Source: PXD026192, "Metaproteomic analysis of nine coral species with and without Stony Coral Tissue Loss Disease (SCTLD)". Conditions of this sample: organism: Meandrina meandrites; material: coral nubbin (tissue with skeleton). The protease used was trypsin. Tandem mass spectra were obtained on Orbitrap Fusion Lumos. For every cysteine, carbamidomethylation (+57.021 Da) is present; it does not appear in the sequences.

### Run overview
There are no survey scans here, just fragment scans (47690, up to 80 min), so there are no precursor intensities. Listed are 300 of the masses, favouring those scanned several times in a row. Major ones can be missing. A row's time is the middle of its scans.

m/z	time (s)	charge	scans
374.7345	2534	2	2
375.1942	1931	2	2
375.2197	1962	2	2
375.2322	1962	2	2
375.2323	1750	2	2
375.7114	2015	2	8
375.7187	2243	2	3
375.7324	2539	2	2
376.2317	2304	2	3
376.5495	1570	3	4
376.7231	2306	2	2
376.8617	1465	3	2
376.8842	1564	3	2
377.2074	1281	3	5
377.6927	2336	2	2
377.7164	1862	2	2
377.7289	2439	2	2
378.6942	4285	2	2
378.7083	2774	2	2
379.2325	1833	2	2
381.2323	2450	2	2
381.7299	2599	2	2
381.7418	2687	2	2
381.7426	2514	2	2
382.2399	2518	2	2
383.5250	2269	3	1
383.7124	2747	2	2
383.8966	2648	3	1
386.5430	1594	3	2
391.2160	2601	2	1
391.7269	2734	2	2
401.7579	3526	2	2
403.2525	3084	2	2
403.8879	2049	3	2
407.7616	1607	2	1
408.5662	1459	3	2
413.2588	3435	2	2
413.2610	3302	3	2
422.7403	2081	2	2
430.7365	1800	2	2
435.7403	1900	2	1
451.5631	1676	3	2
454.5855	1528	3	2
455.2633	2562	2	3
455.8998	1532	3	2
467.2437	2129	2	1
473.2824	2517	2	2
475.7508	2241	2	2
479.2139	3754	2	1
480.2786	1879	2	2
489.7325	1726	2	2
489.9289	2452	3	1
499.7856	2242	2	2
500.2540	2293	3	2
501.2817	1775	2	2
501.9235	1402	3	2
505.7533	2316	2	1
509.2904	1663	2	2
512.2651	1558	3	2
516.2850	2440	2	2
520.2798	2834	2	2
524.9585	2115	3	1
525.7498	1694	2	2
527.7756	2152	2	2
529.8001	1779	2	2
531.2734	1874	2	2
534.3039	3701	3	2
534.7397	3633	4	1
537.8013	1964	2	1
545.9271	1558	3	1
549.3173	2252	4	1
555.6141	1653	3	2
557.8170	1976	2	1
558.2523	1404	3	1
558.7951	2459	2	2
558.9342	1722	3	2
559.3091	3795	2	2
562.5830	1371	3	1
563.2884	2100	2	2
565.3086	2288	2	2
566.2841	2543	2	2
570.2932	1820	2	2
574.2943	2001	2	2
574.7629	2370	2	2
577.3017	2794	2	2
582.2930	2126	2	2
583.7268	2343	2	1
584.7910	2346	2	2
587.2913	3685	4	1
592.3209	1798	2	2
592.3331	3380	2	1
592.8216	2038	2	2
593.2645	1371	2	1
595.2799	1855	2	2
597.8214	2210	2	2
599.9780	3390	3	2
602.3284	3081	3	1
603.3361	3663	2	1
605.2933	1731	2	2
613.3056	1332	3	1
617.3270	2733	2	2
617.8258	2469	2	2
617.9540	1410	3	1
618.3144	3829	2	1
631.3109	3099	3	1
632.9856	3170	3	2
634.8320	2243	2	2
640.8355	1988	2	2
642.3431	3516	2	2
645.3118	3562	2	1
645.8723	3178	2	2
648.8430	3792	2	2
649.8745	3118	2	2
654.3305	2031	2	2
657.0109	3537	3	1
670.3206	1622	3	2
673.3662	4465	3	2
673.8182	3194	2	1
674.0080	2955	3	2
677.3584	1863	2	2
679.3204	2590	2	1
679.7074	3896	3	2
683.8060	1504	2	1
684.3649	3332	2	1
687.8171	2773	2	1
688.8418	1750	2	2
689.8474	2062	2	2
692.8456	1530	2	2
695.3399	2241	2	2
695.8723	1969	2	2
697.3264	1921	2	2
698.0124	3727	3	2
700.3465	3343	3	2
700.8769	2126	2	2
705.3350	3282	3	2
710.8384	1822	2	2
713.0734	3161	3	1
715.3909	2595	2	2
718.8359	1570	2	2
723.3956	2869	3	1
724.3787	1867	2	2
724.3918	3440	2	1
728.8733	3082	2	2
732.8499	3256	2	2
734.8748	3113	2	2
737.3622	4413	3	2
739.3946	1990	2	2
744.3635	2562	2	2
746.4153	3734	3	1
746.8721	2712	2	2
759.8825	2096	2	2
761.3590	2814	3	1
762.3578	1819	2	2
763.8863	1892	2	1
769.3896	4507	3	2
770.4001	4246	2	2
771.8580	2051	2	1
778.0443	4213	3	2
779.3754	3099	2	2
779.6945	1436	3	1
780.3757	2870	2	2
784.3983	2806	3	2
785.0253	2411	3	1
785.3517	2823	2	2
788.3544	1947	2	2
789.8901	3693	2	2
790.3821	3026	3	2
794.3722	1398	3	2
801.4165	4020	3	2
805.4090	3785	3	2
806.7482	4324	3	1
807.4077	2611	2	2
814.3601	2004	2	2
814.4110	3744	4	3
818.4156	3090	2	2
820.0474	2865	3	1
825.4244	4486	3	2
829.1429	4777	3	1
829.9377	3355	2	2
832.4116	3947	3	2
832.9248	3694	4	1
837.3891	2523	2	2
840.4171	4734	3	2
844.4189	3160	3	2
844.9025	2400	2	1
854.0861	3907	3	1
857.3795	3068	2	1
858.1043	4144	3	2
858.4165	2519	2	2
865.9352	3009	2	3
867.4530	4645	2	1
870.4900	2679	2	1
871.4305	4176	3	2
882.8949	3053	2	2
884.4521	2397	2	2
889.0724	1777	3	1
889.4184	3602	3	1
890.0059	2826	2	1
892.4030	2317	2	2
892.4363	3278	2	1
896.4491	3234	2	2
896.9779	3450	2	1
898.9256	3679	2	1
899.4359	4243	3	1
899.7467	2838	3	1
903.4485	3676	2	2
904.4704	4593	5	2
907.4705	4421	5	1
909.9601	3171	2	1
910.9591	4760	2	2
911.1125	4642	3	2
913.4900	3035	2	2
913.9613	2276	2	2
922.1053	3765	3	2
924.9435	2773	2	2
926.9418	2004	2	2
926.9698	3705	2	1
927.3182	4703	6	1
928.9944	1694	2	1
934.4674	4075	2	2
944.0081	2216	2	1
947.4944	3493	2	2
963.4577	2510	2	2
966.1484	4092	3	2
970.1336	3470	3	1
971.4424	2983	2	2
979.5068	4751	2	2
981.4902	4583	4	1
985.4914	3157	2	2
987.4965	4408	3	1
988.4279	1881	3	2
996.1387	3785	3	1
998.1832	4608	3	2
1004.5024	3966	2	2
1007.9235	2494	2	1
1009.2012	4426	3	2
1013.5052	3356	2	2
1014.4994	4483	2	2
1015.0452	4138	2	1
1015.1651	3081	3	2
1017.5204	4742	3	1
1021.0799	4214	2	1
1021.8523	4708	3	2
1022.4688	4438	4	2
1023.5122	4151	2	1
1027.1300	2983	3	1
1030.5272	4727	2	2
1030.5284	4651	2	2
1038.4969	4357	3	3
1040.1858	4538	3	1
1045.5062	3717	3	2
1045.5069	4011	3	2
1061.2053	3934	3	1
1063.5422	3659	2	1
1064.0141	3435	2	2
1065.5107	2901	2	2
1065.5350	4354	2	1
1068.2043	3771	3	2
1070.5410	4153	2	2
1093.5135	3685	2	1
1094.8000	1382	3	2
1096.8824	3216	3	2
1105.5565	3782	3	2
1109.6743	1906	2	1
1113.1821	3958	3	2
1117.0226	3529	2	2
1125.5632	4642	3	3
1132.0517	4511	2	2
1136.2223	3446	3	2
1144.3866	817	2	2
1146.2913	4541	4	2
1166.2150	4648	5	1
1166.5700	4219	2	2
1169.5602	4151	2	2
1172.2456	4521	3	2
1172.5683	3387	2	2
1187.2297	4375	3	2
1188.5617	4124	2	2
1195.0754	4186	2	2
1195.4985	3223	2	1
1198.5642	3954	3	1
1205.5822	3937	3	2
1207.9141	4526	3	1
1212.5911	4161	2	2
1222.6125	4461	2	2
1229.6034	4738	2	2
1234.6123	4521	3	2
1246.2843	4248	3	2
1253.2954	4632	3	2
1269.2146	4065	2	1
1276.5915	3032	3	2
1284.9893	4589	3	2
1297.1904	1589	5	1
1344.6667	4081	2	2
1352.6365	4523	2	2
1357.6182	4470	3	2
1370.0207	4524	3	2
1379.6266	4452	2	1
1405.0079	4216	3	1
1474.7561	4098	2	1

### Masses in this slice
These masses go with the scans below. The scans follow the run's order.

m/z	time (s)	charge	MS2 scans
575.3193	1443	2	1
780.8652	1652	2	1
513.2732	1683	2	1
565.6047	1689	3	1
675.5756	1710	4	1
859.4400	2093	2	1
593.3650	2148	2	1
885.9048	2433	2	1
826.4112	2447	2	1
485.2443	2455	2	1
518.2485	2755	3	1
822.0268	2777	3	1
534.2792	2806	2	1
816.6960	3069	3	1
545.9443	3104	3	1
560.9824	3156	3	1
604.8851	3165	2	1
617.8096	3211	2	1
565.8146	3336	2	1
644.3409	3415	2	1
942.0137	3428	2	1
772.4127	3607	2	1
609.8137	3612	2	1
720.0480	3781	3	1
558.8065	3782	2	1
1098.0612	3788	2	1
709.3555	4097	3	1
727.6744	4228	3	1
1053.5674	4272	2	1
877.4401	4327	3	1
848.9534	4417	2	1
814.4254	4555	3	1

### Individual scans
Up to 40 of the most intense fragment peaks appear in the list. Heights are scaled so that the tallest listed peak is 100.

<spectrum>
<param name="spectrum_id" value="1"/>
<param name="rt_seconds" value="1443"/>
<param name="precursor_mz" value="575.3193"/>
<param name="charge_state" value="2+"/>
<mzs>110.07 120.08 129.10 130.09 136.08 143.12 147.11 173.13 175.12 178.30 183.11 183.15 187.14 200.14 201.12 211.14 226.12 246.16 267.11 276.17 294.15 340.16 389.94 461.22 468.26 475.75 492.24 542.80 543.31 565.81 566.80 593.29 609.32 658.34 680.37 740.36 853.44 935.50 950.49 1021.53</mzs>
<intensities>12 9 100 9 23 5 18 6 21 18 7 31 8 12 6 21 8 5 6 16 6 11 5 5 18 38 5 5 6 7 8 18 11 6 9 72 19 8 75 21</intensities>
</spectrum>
Ranked matches:
* KAPLFTSETR | 0.99
Peaks accounted for: 120.08 (imm. F); 175.12 (y1); 183.11 (b2-NH3); 183.15 (PL-CO internal); 200.14 (b2); 211.14 (PL internal); 276.17 (y2); 475.75 (y8^2); 492.24 (y4); 566.80 (precursor-NH3^2); 593.29 (y5); 740.36 (y6); 853.44 (y7); 950.49 (y8); 1021.53 (y9)

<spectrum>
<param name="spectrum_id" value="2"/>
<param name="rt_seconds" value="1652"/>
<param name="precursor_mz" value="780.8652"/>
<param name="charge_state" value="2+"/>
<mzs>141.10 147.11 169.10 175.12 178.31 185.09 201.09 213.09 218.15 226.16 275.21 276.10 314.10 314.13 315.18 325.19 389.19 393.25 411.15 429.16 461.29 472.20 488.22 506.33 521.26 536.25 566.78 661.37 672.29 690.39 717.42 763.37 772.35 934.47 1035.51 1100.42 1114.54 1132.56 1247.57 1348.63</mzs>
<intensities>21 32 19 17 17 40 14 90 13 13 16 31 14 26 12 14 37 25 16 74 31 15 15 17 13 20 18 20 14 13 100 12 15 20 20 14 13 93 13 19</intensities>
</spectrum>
Ranked matches:
* PDTDPTASDAEWKK | 0.99
Peaks accounted for: 147.11 (y1); 185.09 (a2); 201.09 (AE internal); 213.09 (b2); 275.21 (y2); 314.13 (b3); 315.18 (WK internal); 411.15 (b4-H2O); 429.16 (b4); 461.29 (y3); 566.78 (y10^2); 661.37 (y5); 772.35 (precursor-NH3^2); 934.47 (y8); 1035.51 (y9); 1100.42 (b11); 1114.54 (y10-H2O); 1132.56 (y10); 1247.57 (y11); 1348.63 (y12)

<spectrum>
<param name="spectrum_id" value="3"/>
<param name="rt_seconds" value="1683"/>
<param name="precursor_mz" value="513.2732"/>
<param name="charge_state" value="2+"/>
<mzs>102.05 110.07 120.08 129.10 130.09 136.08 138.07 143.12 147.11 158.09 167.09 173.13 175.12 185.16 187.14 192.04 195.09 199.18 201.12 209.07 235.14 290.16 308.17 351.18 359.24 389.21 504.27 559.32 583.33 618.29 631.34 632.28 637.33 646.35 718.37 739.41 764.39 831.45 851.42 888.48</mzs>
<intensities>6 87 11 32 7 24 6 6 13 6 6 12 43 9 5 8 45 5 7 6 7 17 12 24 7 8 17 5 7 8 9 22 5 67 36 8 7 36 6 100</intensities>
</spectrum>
Ranked matches:
* HGLSLEVDR | 0.99
Peaks accounted for: 102.05 (imm. E); 110.07 (imm. H); 158.09 (y1-NH3); 167.09 (a2); 173.13 (LS-CO internal); 175.12 (y1); 195.09 (b2); 201.12 (LS internal); 290.16 (b3-H2O); 308.17 (b3); 351.18 (y6-NH3^2); 389.21 (y3); 504.27 (precursor-H2O^2); 631.34 (y5); 637.33 (b6); 718.37 (y6); 831.45 (y7); 851.42 (b8); 888.48 (y8)

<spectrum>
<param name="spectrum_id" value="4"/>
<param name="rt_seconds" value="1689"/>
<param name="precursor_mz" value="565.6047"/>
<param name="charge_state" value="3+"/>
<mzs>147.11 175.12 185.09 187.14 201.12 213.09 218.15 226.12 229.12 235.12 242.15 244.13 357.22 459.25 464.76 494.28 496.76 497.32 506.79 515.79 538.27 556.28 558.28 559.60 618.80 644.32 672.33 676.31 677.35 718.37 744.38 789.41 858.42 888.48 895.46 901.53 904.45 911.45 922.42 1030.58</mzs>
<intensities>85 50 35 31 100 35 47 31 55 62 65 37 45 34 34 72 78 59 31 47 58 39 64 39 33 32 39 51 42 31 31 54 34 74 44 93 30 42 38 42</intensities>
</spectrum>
Ranked matches:
* ETIDKWNSYHM(+15.99)VR | 0.90
Peaks accounted for: 175.12 (y1); 213.09 (b2-H2O); 357.22 (y3-CH4SO); 494.28 (y4-CH4SO); 558.28 (y4); 559.60 (precursor-H2O^3); 618.80 (y9^2); 644.32 (y10-CH4SO^2); 676.31 (y10^2); 744.38 (y6-CH4SO); 858.42 (y7-CH4SO); 922.42 (y7)

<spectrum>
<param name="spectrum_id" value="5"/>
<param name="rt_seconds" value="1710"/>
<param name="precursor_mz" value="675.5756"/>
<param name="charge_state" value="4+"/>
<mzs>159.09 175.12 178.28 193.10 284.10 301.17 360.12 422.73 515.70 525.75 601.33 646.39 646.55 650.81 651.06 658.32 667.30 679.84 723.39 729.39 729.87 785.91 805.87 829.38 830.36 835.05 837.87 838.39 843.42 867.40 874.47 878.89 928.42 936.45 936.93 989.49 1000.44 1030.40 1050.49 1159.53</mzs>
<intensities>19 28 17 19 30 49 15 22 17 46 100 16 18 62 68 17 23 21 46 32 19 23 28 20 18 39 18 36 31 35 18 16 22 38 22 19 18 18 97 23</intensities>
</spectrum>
Ranked matches:
* VPGKDDDTGEDLVQRDDDKPETVR | 0.99
Peaks accounted for: 175.12 (y1); 301.17 (y5^2); 422.73 (y7^2); 601.33 (y5); 650.81 (y23^4); 651.06 (y23^4+i); 658.32 (y17^3); 679.84 (y11^2); 785.91 (y13^2); 835.05 (y22^3); 843.42 (y14^2); 867.40 (y23^3); 928.42 (b17^2); 936.45 (y16^2); 1159.53 (y20^2)

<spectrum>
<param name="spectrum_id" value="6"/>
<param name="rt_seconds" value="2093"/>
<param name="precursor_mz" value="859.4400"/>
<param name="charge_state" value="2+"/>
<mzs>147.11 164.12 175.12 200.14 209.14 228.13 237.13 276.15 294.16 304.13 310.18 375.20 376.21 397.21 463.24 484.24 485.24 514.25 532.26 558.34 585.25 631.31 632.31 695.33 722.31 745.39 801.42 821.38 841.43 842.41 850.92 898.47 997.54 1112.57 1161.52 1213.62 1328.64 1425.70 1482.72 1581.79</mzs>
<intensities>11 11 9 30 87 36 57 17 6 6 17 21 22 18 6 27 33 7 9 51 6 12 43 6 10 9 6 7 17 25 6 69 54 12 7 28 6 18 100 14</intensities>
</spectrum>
Ranked matches:
* HVGPNTDVPAGDIGVGGR | 0.99
Peaks accounted for: 175.12 (y1); 209.14 (a2); 237.13 (b2); 276.15 (b3-H2O); 294.16 (b3); 514.25 (b11-H2O^2); 558.34 (y6); 801.42 (y9); 850.92 (precursor-NH3^2); 898.47 (y10); 997.54 (y11); 1112.57 (y12); 1213.62 (y13)

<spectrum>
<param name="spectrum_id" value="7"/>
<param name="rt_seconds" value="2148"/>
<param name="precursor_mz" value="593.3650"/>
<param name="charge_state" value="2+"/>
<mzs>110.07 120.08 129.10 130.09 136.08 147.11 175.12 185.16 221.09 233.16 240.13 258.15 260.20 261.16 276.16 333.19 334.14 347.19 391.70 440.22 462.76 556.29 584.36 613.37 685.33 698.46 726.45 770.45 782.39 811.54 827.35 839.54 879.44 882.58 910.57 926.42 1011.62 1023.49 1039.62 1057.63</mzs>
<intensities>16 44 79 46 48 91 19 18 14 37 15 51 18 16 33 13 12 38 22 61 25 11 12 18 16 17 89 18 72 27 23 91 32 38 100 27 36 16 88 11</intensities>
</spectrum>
Ranked matches:
* IRELTLLAEK | 0.99
Peaks accounted for: 129.10 (y1-H2O); 130.09 (y1-NH3); 147.11 (y1); 258.15 (y2-H2O); 276.16 (y2); 347.19 (y3); 584.36 (precursor-H2O^2); 613.37 (b5); 698.46 (a6); 726.45 (b6); 811.54 (a7); 839.54 (b7); 882.58 (a8); 910.57 (b8); 1011.62 (a9); 1039.62 (b9)

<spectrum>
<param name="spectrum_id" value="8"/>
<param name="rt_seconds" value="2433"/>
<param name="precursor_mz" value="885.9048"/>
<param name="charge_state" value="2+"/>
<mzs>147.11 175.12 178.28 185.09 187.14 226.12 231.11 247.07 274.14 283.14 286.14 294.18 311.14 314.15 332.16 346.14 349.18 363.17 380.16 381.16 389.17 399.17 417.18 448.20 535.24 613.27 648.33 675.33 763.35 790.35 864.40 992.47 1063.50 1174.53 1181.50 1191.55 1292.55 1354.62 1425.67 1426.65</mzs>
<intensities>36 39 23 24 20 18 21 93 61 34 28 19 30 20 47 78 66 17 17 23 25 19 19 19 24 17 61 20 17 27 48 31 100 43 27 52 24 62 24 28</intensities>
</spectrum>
Ranked matches:
* MDVAYQAQTN(+0.98)IADSSR | 0.99
Peaks accounted for: 175.12 (y1); 247.07 (b2); 286.14 (DVA internal); 332.16 (y3-NH3); 346.14 (b3); 349.18 (y3); 363.17 (AYQ internal); 417.18 (b4); 535.24 (y5); 648.33 (y6); 763.35 (y7); 864.40 (y8); 992.47 (y9); 1063.50 (y10); 1174.53 (y11-NH3); 1191.55 (y11); 1354.62 (y12)

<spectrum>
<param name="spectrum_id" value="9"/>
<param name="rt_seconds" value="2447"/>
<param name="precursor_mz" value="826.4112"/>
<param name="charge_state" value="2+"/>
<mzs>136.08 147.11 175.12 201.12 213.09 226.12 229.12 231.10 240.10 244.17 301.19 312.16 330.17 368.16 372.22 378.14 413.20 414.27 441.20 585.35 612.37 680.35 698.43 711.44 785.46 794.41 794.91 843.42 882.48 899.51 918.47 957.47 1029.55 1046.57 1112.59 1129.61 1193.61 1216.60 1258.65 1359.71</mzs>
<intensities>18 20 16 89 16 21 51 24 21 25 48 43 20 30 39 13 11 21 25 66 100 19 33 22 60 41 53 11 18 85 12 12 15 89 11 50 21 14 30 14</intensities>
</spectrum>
Ranked matches:
* DLTEM(+15.99)FNSLGRPQK | 0.99
Peaks accounted for: 147.11 (y1); 201.12 (a2); 213.09 (TE-H2O internal); 226.12 (PQ internal); 229.12 (b2); 231.10 (TE internal); 312.16 (b3-H2O); 330.17 (b3); 372.22 (y3); 378.14 (TEM(+15.99) internal); 441.20 (b4-H2O); 585.35 (y5); 698.43 (y6); 785.46 (y7); 794.41 (precursor-CH4SO^2); 794.91 (precursor-CH4SO^2+i); 882.48 (y8-NH3); 899.51 (y8); 1029.55 (y9-NH3); 1046.57 (y9); 1129.61 (y10-CH4SO); 1193.61 (y10); 1216.60 (b11-CH4SO); 1258.65 (y11-CH4SO); 1359.71 (y12-CH4SO)

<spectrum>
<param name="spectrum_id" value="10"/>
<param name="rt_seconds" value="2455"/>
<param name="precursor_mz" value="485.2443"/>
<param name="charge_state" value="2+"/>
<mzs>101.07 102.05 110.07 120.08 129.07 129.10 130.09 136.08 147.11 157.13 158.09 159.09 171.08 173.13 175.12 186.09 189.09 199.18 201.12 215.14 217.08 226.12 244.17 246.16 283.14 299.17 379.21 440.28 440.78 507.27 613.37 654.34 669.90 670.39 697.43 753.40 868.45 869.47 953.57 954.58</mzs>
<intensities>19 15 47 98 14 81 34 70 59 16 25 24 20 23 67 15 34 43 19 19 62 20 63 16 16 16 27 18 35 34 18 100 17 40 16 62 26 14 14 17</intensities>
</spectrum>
Ranked matches:
* TDVFQGFR | 0.99
Peaks accounted for: 101.07 (imm. Q); 120.08 (imm. F); 158.09 (y1-NH3); 175.12 (y1); 189.09 (a2); 217.08 (b2); 379.21 (y3); 507.27 (y4); 654.34 (y5); 753.40 (y6)

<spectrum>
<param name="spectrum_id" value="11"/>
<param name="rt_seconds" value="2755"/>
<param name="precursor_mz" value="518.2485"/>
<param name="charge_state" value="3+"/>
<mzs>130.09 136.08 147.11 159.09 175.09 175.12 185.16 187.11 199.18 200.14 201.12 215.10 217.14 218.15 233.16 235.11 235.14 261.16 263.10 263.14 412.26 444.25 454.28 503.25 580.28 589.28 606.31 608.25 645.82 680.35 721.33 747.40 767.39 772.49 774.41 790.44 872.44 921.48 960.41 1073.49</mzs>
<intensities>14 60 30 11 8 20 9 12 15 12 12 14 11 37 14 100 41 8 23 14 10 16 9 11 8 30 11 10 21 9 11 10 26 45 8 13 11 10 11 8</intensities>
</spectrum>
Ranked matches:
* DFIGDTHSSIFDAK | 0.99
Peaks accounted for: 130.09 (y1-NH3); 147.11 (y1); 200.14 (y2-H2O); 201.12 (y2-NH3); 218.15 (y2); 233.16 (FI-CO internal); 235.11 (a2); 261.16 (FI internal); 263.10 (b2); 503.25 (y9^2); 580.28 (y11-H2O^2); 589.28 (y11^2); 645.82 (y12^2); 767.39 (y7); 960.41 (b9); 1073.49 (b10)

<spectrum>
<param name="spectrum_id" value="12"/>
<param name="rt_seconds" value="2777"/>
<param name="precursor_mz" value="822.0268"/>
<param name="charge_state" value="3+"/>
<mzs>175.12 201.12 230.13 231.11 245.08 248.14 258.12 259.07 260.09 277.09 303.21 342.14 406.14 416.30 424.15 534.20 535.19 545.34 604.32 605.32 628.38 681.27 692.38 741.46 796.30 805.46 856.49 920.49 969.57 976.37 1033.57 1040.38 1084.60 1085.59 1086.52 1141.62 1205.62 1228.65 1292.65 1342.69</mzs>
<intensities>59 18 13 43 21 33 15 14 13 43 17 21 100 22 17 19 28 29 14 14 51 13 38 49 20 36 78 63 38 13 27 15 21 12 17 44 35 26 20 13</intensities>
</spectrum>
Ranked matches:
* QFM(+15.99)EFDEDNSGDIDIM(+15.99)ELKR | 0.99
Peaks accounted for: 175.12 (y1); 245.08 (DE internal); 248.14 (a2); 258.12 (b2-H2O); 259.07 (M(+15.99)E-H2O internal); 260.09 (SGD internal); 277.09 (M(+15.99)E internal); 303.21 (y2); 406.14 (b3-NH3); 416.30 (y3); 424.15 (FM(+15.99)E internal); 534.20 (b4-H2O); 535.19 (b4-NH3); 545.34 (y4); 628.38 (y5-CH4SO); 681.27 (b5-H2O); 692.38 (y5); 741.46 (y6-CH4SO); 796.30 (b6-H2O); 805.46 (y6); 856.49 (y7-CH4SO); 920.49 (y7); 969.57 (y8-CH4SO); 1033.57 (y8); 1084.60 (y9-CH4SO); 1141.62 (y10-CH4SO); 1205.62 (y10); 1228.65 (y11-CH4SO); 1292.65 (y11); 1342.69 (y12-CH4SO)

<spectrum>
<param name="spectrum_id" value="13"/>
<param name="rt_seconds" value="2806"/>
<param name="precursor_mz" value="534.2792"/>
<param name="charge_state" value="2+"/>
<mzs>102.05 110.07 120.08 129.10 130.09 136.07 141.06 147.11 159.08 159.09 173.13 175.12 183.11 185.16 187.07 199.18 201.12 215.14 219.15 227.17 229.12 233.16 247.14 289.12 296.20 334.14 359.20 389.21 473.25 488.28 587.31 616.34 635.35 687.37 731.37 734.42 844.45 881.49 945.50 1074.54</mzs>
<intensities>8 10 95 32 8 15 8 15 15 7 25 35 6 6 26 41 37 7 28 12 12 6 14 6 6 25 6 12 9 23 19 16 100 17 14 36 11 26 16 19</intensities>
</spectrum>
Ranked matches:
* GEFVFVVDR | 0.99
Peaks accounted for: 102.05 (imm. E); 120.08 (imm. F); 159.08 (a2); 175.12 (y1); 187.07 (b2); 219.15 (FV-CO internal); 247.14 (FV internal); 334.14 (b3); 359.20 (y6-NH3^2); 389.21 (y3); 488.28 (y4); 635.35 (y5); 734.42 (y6); 881.49 (y7)

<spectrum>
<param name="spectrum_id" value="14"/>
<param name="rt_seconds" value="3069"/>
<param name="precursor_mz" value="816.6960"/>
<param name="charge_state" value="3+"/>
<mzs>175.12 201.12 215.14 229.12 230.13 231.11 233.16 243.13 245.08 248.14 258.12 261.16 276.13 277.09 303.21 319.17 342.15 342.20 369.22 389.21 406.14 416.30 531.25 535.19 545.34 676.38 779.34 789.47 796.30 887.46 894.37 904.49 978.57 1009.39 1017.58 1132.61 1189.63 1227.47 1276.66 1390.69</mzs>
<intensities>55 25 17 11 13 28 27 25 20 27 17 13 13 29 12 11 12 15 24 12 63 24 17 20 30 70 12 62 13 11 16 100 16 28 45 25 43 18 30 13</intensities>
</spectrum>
Compared with scan 12, this peptide measures about 15.99 Da lighter. Shared peaks include that scan's y1, y2, y3 and y4. Shifted by that mass: scan 12's y5 to 676.38, y6 to 789.47, y7 to 904.49, y8 to 1017.58, y10 to 1189.63.
Ranked matches:
* QFM(+15.99)EFDEDNSGDIDIMELKR | 0.99
Peaks accounted for: 175.12 (y1); 201.12 (DI-CO internal); 215.14 (EL-CO internal); 229.12 (DI internal); 243.13 (EL internal); 245.08 (DE internal); 248.14 (a2); 258.12 (b2-H2O); 276.13 (b2); 277.09 (M(+15.99)E internal); 303.21 (y2); 342.20 (IDI internal); 406.14 (b3-NH3); 416.30 (y3); 535.19 (b4-NH3); 545.34 (y4); 676.38 (y5); 789.47 (y6); 796.30 (b6-H2O); 887.46 (y7-NH3); 904.49 (y7); 1017.58 (y8); 1132.61 (y9); 1189.63 (y10); 1276.66 (y11); 1390.69 (y12)

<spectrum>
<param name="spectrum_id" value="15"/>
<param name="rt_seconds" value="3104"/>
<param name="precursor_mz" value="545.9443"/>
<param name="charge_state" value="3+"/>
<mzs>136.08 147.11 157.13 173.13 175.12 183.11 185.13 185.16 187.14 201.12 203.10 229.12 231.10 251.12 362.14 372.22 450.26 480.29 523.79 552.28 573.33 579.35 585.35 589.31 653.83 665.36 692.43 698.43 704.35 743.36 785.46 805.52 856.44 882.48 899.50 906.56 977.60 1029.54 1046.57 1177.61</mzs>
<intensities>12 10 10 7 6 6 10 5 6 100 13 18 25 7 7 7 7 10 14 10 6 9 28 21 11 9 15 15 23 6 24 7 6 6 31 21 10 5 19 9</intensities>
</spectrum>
Relative to scan 9, the neutral mass is about 16.00 Da lighter. Recurring here: scan 9's b2, y1, y3, y5, y6, y7, y8 and y9. Moved by the same mass: that scan's y10 to 1177.61.
Ranked matches:
* DLTEMFNSLGRPQK | 0.99
Peaks accounted for: 147.11 (y1); 201.12 (a2); 203.10 (TE-CO internal); 229.12 (b2); 231.10 (TE internal); 362.14 (TEM internal); 372.22 (y3); 450.26 (y8^2); 523.79 (y9^2); 585.35 (y5); 589.31 (y10^2); 653.83 (y11^2); 698.43 (y6); 704.35 (y12^2); 785.46 (y7); 882.48 (y8-NH3); 899.50 (y8); 1046.57 (y9); 1177.61 (y10)

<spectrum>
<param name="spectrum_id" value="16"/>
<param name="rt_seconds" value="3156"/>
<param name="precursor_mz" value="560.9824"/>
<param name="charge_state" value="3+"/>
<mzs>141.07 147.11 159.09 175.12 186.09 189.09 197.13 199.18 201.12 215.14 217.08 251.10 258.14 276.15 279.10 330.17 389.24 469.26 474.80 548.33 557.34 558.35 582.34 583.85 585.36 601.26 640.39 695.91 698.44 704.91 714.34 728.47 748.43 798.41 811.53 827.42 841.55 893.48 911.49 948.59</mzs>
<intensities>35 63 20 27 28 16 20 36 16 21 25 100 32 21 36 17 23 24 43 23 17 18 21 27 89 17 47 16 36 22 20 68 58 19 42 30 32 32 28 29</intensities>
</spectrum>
Ranked matches:
* GGASEIAFHIIPVIEK | 0.99
Peaks accounted for: 147.11 (y1); 186.09 (b3); 189.09 (SE-CO internal); 197.13 (PV internal); 217.08 (SE internal); 258.14 (y2-H2O); 276.15 (y2); 330.17 (SEI internal); 389.24 (y3); 469.26 (IAFH internal); 474.80 (y8^2); 548.33 (y9^2); 583.85 (y10^2); 585.36 (y5); 640.39 (y11^2); 695.91 (y12-H2O^2); 698.44 (y6); 704.91 (y12^2); 748.43 (y13^2); 811.53 (y7); 948.59 (y8)

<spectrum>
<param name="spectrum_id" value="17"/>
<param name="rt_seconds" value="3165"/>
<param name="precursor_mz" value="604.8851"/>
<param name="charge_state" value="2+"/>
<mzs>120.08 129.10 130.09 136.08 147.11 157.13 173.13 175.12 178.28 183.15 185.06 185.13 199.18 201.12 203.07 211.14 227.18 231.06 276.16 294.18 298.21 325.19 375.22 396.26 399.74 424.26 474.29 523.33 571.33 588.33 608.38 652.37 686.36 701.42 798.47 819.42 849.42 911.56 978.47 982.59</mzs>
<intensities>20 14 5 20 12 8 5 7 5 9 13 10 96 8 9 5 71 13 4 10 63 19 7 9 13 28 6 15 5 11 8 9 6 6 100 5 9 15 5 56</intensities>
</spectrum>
Ranked matches:
* LIALPLNVVEK | 0.99
Peaks accounted for: 129.10 (y1-H2O); 130.09 (y1-NH3); 147.11 (y1); 157.13 (IA-CO internal); 183.15 (LP-CO internal); 185.13 (IA internal); 199.18 (a2); 211.14 (LP internal); 227.18 (b2); 298.21 (b3); 325.19 (PLN internal); 375.22 (y3); 399.74 (y7^2); 424.26 (PLNV internal); 474.29 (y4); 523.33 (PLNVV internal); 588.33 (y5); 652.37 (PLNVVE internal); 701.42 (y6); 798.47 (y7); 911.56 (y8); 982.59 (y9)

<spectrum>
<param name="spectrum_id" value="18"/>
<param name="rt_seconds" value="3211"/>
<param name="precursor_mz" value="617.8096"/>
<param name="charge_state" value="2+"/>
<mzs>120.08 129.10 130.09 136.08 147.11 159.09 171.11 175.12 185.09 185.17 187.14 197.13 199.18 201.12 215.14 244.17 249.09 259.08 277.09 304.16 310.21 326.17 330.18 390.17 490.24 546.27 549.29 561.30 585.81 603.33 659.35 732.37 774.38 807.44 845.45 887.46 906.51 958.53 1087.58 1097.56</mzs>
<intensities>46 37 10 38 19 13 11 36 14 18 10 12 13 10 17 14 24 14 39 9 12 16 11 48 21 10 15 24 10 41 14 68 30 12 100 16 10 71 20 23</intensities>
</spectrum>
Ranked matches:
* M(+15.99)ELLELWER | 0.99
Peaks accounted for: 159.09 (imm. W); 175.12 (y1); 249.09 (a2); 259.08 (b2-H2O); 277.09 (b2); 304.16 (y2); 326.17 (b3-CH4SO); 390.17 (b3); 490.24 (y3); 585.81 (precursor-CH4SO^2); 603.33 (y4); 732.37 (y5); 845.45 (y6); 958.53 (y7); 1087.58 (y8)

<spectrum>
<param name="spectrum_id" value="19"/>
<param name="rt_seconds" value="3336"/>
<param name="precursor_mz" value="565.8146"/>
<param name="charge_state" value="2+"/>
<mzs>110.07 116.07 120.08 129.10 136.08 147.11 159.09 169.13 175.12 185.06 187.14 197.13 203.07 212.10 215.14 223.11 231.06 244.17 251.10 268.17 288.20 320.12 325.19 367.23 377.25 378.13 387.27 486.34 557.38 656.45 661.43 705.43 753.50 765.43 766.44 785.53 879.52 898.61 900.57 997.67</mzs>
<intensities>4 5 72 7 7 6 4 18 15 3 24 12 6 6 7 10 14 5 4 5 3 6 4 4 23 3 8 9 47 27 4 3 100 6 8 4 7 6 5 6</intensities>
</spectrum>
Ranked matches:
* DDFPIGVVLR | 0.99
Peaks accounted for: 120.08 (imm. F); 175.12 (y1); 203.07 (a2); 231.06 (b2); 268.17 (PIG internal); 288.20 (y2); 367.23 (PIGV internal); 377.25 (y7^2); 378.13 (b3); 387.27 (y3); 486.34 (y4); 656.45 (y6); 753.50 (y7); 900.57 (y8)

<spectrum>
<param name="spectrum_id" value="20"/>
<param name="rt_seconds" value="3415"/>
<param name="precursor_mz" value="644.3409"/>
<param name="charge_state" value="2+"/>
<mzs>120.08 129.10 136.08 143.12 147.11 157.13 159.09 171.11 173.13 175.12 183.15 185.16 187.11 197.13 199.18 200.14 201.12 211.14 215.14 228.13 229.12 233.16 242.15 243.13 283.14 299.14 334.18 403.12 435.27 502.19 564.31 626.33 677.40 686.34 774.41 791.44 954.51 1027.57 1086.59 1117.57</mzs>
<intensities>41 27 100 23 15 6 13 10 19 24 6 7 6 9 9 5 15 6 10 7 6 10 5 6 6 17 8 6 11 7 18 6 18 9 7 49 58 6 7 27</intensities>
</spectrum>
Ranked matches:
* GLYYNLELFR | 0.99
Peaks accounted for: 120.08 (imm. F); 136.08 (imm. Y); 143.12 (a2); 171.11 (b2); 175.12 (y1); 200.14 (NL-CO internal); 215.14 (LE-CO internal); 228.13 (NL internal); 243.13 (LE internal); 334.18 (b3); 435.27 (y3); 564.31 (y4); 677.40 (y5); 774.41 (y6-NH3); 791.44 (y6); 954.51 (y7); 1117.57 (y8)

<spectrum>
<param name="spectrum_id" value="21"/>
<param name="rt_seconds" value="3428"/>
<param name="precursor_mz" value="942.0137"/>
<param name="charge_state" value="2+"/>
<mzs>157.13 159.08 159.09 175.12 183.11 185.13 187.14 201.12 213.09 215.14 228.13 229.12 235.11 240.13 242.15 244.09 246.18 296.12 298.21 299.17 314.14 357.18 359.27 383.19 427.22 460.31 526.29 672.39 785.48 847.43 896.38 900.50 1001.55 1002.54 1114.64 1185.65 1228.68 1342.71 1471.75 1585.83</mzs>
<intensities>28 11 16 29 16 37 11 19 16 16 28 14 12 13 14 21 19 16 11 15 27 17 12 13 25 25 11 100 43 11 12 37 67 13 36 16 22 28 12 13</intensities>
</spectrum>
Ranked matches: unknown

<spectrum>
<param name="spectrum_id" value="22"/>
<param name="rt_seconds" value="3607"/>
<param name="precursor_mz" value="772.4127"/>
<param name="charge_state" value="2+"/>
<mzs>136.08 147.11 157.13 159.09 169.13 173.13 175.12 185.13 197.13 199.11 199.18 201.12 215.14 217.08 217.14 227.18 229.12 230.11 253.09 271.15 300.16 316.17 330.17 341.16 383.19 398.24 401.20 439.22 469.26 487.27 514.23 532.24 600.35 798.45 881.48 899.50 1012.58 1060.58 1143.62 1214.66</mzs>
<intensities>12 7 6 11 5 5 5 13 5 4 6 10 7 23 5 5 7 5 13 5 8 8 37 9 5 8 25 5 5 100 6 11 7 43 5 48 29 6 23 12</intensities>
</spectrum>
Ranked matches:
* TN(+0.98)LAMITPTIPGWK | 0.98
Peaks accounted for: 147.11 (y1); 157.13 (LA-CO internal); 159.09 (imm. W); 185.13 (LA internal); 197.13 (IT-H2O internal); 199.11 (TP internal); 201.12 (N(+0.98)L-CO internal); 215.14 (IT internal); 217.08 (b2); 229.12 (N(+0.98)L internal); 300.16 (N(+0.98)LA internal); 316.17 (y2-NH3); 330.17 (b3); 341.16 (PGW internal); 383.19 (b4-H2O); 401.20 (b4); 469.26 (y4-H2O); 487.27 (y4); 514.23 (b5-H2O); 532.24 (b5); 600.35 (y5); 798.45 (y7); 881.48 (y8-H2O); 899.50 (y8); 1012.58 (y9); 1143.62 (y10); 1214.66 (y11)

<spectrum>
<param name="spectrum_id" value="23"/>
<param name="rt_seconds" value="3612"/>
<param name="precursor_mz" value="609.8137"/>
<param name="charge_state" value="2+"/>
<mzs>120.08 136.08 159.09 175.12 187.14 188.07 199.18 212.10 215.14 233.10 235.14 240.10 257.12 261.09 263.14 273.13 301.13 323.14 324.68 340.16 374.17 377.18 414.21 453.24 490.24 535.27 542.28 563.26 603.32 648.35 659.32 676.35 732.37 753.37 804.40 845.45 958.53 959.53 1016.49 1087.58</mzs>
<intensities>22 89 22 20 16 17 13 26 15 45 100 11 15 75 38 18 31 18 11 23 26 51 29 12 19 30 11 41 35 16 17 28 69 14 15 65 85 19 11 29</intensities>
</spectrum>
Compared with scan 18, this peptide measures about 15.99 Da lighter. Recurring here: that scan's y1, y3, y4, y5, y6, y7 and y8. Moved by the same mass: scan 18's b2 to 261.09, b3 to 374.17.
Ranked matches:
* MELLELWER | 0.99
Peaks accounted for: 159.09 (imm. W); 175.12 (y1); 233.10 (a2); 261.09 (b2); 374.17 (b3); 490.24 (y3); 603.32 (y4); 732.37 (y5); 845.45 (y6); 958.53 (y7); 1087.58 (y8)

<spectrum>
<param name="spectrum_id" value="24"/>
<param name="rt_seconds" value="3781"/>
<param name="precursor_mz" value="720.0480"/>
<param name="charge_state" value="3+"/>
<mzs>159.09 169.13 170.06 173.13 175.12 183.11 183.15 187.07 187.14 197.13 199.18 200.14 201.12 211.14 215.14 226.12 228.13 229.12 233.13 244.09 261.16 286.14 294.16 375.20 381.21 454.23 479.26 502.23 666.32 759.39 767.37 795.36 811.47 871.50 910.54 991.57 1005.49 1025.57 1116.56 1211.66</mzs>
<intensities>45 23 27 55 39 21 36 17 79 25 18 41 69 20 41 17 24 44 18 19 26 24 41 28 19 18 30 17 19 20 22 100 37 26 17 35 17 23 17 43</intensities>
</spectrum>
Ranked matches:
* GHVLSDGEPIQDVGFLLFSK | 0.90
Peaks accounted for: 294.16 (b3); 381.21 (y3); 454.23 (PIQD internal); 666.32 (b7); 767.37 (b15-H2O^2); 795.36 (b8); 811.47 (y7); 910.54 (y8); 1005.49 (b10); 1025.57 (y9)

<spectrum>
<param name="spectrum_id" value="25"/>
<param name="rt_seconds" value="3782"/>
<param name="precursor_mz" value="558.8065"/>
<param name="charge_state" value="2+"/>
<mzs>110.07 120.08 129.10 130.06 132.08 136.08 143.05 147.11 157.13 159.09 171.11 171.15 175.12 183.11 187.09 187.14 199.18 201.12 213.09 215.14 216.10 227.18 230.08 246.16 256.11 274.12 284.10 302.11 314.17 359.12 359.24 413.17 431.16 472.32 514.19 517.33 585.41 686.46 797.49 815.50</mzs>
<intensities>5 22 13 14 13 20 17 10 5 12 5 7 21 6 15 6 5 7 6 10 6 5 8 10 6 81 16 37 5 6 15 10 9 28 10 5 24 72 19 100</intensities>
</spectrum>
Ranked matches:
* DWETLLLAR | 0.99
Peaks accounted for: 159.09 (imm. W); 175.12 (y1); 187.14 (TL-CO internal); 199.18 (LL-CO internal); 215.14 (TL internal); 227.18 (LL internal); 246.16 (y2); 274.12 (a2); 284.10 (b2-H2O); 302.11 (b2); 359.24 (y3); 431.16 (b3); 472.32 (y4); 514.19 (b4-H2O); 585.41 (y5); 686.46 (y6); 797.49 (y7-H2O); 815.50 (y7)

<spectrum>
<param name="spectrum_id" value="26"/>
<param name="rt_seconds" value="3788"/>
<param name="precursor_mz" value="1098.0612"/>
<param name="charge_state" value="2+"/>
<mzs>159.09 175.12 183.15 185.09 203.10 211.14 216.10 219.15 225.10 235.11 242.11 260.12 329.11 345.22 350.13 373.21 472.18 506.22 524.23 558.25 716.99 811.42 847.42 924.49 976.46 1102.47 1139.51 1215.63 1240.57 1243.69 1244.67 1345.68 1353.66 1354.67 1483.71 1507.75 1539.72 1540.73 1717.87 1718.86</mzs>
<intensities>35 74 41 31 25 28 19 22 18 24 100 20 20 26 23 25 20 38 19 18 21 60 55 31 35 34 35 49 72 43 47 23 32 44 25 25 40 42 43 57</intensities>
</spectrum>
Ranked matches: not identified

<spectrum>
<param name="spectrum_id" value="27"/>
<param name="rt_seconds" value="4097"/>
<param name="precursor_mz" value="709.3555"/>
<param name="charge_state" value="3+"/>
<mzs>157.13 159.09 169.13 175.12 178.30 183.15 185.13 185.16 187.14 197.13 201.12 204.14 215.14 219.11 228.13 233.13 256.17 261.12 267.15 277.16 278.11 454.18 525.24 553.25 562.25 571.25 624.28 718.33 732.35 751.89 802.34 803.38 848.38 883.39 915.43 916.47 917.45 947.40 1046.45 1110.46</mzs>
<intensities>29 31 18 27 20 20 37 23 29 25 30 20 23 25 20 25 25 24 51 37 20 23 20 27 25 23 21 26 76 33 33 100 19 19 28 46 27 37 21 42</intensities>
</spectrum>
Ranked matches:
* FFPYYTYNILAGLDNEGK as its M+1 isotope | 0.85
Peaks accounted for: 204.14 (y2); 267.15 (a2); 562.25 (y5); 571.25 (FPYY internal); 718.33 (b5); 732.35 (y7); 802.34 (PYYTYN internal); 803.38 (y8); 916.47 (y9)

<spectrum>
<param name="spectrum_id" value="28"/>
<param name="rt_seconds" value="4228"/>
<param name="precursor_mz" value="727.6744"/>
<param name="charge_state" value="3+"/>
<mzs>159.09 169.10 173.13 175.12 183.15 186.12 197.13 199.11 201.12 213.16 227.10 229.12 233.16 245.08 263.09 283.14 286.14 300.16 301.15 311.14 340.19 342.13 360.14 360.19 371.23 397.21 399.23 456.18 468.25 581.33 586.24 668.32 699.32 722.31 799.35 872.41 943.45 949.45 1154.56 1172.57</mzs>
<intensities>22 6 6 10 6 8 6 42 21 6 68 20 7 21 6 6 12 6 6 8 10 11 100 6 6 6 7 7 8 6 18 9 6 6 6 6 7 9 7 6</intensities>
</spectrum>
Ranked matches:
* VEGIEGTWATQYFLPEPED | 0.99
Peaks accounted for: 159.09 (imm. W); 199.11 (PE-CO internal); 201.12 (a2); 227.10 (PE internal); 229.12 (b2); 245.08 (y2-H2O); 263.09 (y2); 283.14 (YF-CO internal); 286.14 (b3); 300.16 (EGI internal); 301.15 (ATQ internal); 311.14 (YF internal); 340.19 (LPE internal); 342.13 (y3-H2O); 360.14 (y3); 371.23 (a4); 399.23 (b4); 586.24 (y5); 668.32 (b7-H2O); 699.32 (y6); 872.41 (b8); 943.45 (b9); 1154.56 (b11-H2O); 1172.57 (b11)

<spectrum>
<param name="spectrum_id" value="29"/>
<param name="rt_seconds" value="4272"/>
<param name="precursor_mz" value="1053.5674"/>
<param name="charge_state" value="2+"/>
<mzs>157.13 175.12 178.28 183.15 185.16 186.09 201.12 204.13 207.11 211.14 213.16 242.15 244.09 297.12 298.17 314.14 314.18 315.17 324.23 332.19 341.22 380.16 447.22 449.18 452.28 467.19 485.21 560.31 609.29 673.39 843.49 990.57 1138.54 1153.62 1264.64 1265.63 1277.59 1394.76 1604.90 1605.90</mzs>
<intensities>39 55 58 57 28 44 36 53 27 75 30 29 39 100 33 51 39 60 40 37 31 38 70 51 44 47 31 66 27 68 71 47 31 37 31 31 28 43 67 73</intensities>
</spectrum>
Ranked matches:
* QGQTSPLLQYFGILLDQGK | 0.99
Peaks accounted for: 183.15 (PL-CO internal); 186.09 (b2); 204.13 (y2); 211.14 (PL internal); 242.15 (LQ internal); 244.09 (DQ internal); 297.12 (b3-NH3); 298.17 (SPL internal); 314.14 (b3); 314.18 (y3-H2O); 315.17 (y3-NH3); 324.23 (PLL internal); 332.19 (y3); 447.22 (y4); 485.21 (b5-NH3); 560.31 (y5); 673.39 (y6); 843.49 (y8); 990.57 (y9); 1153.62 (y10); 1264.64 (y11-NH3); 1394.76 (y12); 1604.90 (y14); 1605.90 (y14+i)

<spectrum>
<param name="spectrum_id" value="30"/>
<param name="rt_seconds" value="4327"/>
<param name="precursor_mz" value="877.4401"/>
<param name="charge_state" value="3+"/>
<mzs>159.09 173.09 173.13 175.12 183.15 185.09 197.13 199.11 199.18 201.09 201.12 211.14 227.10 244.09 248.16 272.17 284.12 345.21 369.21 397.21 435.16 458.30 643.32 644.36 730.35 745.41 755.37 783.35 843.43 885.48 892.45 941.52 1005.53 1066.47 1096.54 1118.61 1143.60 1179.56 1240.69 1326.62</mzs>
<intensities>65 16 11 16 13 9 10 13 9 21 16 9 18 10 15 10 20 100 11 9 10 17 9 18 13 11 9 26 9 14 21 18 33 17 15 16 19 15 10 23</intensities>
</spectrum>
Ranked matches:
* AD(+14.02)GGEEPLPEGIFWLLM(+15.99)TGEIPTK | 0.45
* ADGGE(+14.02)EPLPEGIFWLLM(+15.99)TGEIPTK | 0.20
* ADGGEE(+14.02)PLPEGIFWLLM(+15.99)TGEIPTK | 0.20
The fragments leave the site open.
Peaks accounted for under the best match: 159.09 (imm. W); 173.09 (a2); 183.15 (PL-CO internal); 199.11 (PT internal); 201.09 (b2); 211.14 (PL internal); 227.10 (EP internal); 244.09 (D(+14.02)GG internal); 248.16 (y2); 284.12 (PEG internal); 345.21 (y3); 397.21 (LPEG internal); 435.16 (M(+15.99)TGE internal); 458.30 (y4); 644.36 (y6); 730.35 (PEGIFW internal); 745.41 (y7); 783.35 (b8); 892.45 (y8); 1005.53 (y9); 1066.47 (b11); 1118.61 (y10); 1179.56 (b12); 1240.69 (y11-CH4SO); 1326.62 (b13)

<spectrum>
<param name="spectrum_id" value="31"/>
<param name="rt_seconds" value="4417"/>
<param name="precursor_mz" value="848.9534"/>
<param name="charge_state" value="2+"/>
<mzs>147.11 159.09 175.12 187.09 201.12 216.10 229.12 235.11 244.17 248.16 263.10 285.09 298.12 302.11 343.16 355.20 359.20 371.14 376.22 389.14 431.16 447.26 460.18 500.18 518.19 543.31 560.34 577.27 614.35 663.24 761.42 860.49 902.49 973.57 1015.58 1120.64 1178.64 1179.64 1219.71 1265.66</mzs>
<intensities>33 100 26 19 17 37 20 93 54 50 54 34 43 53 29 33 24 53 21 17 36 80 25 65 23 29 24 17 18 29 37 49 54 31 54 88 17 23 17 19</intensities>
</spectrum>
Ranked matches:
* DFSQVFIVFAGLEPK | 0.99
Peaks accounted for: 147.11 (y1); 235.11 (a2); 244.17 (y2); 263.10 (b2); 355.20 (y3-H2O); 460.18 (b4-H2O); 543.31 (y5); 614.35 (y6); 761.42 (y7); 860.49 (y8); 973.57 (y9); 1120.64 (y10); 1219.71 (y11)

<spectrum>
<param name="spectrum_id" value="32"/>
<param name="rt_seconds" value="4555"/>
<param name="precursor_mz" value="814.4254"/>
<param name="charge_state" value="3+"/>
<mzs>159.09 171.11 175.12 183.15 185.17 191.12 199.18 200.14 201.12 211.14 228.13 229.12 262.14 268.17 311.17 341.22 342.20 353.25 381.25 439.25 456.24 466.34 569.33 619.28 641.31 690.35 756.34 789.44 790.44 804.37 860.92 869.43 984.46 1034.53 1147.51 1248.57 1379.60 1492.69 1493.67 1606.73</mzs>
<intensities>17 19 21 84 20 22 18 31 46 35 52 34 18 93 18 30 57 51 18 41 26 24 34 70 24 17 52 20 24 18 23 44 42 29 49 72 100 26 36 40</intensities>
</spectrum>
Ranked matches:
* LGPLLDILNLMTYDLHGNWDK | 0.99
Peaks accounted for: 159.09 (imm. W); 171.11 (b2); 183.15 (PL-CO internal); 200.14 (LN-CO internal); 201.12 (LD-CO internal); 211.14 (PL internal); 228.13 (LN internal); 229.12 (LD internal); 262.14 (y2); 268.17 (b3); 341.22 (ILN internal); 342.20 (LLD internal); 353.25 (a4); 381.25 (b4); 439.25 (PLLD internal); 456.24 (DILN internal); 619.28 (y5); 756.34 (y6); 869.43 (y7); 984.46 (y8); 1147.51 (y9); 1248.57 (y10); 1379.60 (y11); 1492.69 (y12); 1606.73 (y13)

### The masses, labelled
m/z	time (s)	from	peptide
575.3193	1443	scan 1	KAPLFTSETR
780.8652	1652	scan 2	PDTDPTASDAEWKK
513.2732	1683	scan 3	HGLSLEVDR
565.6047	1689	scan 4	ETIDKWNSYHM(+15.99)VR
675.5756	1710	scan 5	VPGKDDDTGEDLVQRDDDKPETVR
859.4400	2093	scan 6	HVGPNTDVPAGDIGVGGR
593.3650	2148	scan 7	IRELTLLAEK
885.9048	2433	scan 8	MDVAYQAQTN(+0.98)IADSSR
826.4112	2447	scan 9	DLTEM(+15.99)FNSLGRPQK
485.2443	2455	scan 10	TDVFQGFR
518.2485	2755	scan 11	DFIGDTHSSIFDAK
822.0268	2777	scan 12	QFM(+15.99)EFDEDNSGDIDIM(+15.99)ELKR
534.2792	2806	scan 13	GEFVFVVDR
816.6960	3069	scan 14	QFM(+15.99)EFDEDNSGDIDIMELKR
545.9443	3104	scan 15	DLTEMFNSLGRPQK
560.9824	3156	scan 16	GGASEIAFHIIPVIEK
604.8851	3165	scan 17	LIALPLNVVEK
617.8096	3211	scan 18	M(+15.99)ELLELWER
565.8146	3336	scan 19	DDFPIGVVLR
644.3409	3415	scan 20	GLYYNLELFR
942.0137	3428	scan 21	not assigned
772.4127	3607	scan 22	TN(+0.98)LAMITPTIPGWK
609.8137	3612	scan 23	MELLELWER
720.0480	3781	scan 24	GHVLSDGEPIQDVGFLLFSK
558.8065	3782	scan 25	DWETLLLAR
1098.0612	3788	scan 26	not assigned
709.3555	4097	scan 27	FFPYYTYNILAGLDNEGK as its M+1 isotope
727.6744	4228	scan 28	VEGIEGTWATQYFLPEPED
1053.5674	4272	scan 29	QGQTSPLLQYFGILLDQGK
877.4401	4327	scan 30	AD(+14.02)GGEEPLPEGIFWLLM(+15.99)TGEIPTK (site uncertain)
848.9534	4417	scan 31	DFSQVFIVFAGLEPK
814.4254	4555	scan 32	LGPLLDILNLMTYDLHGNWDK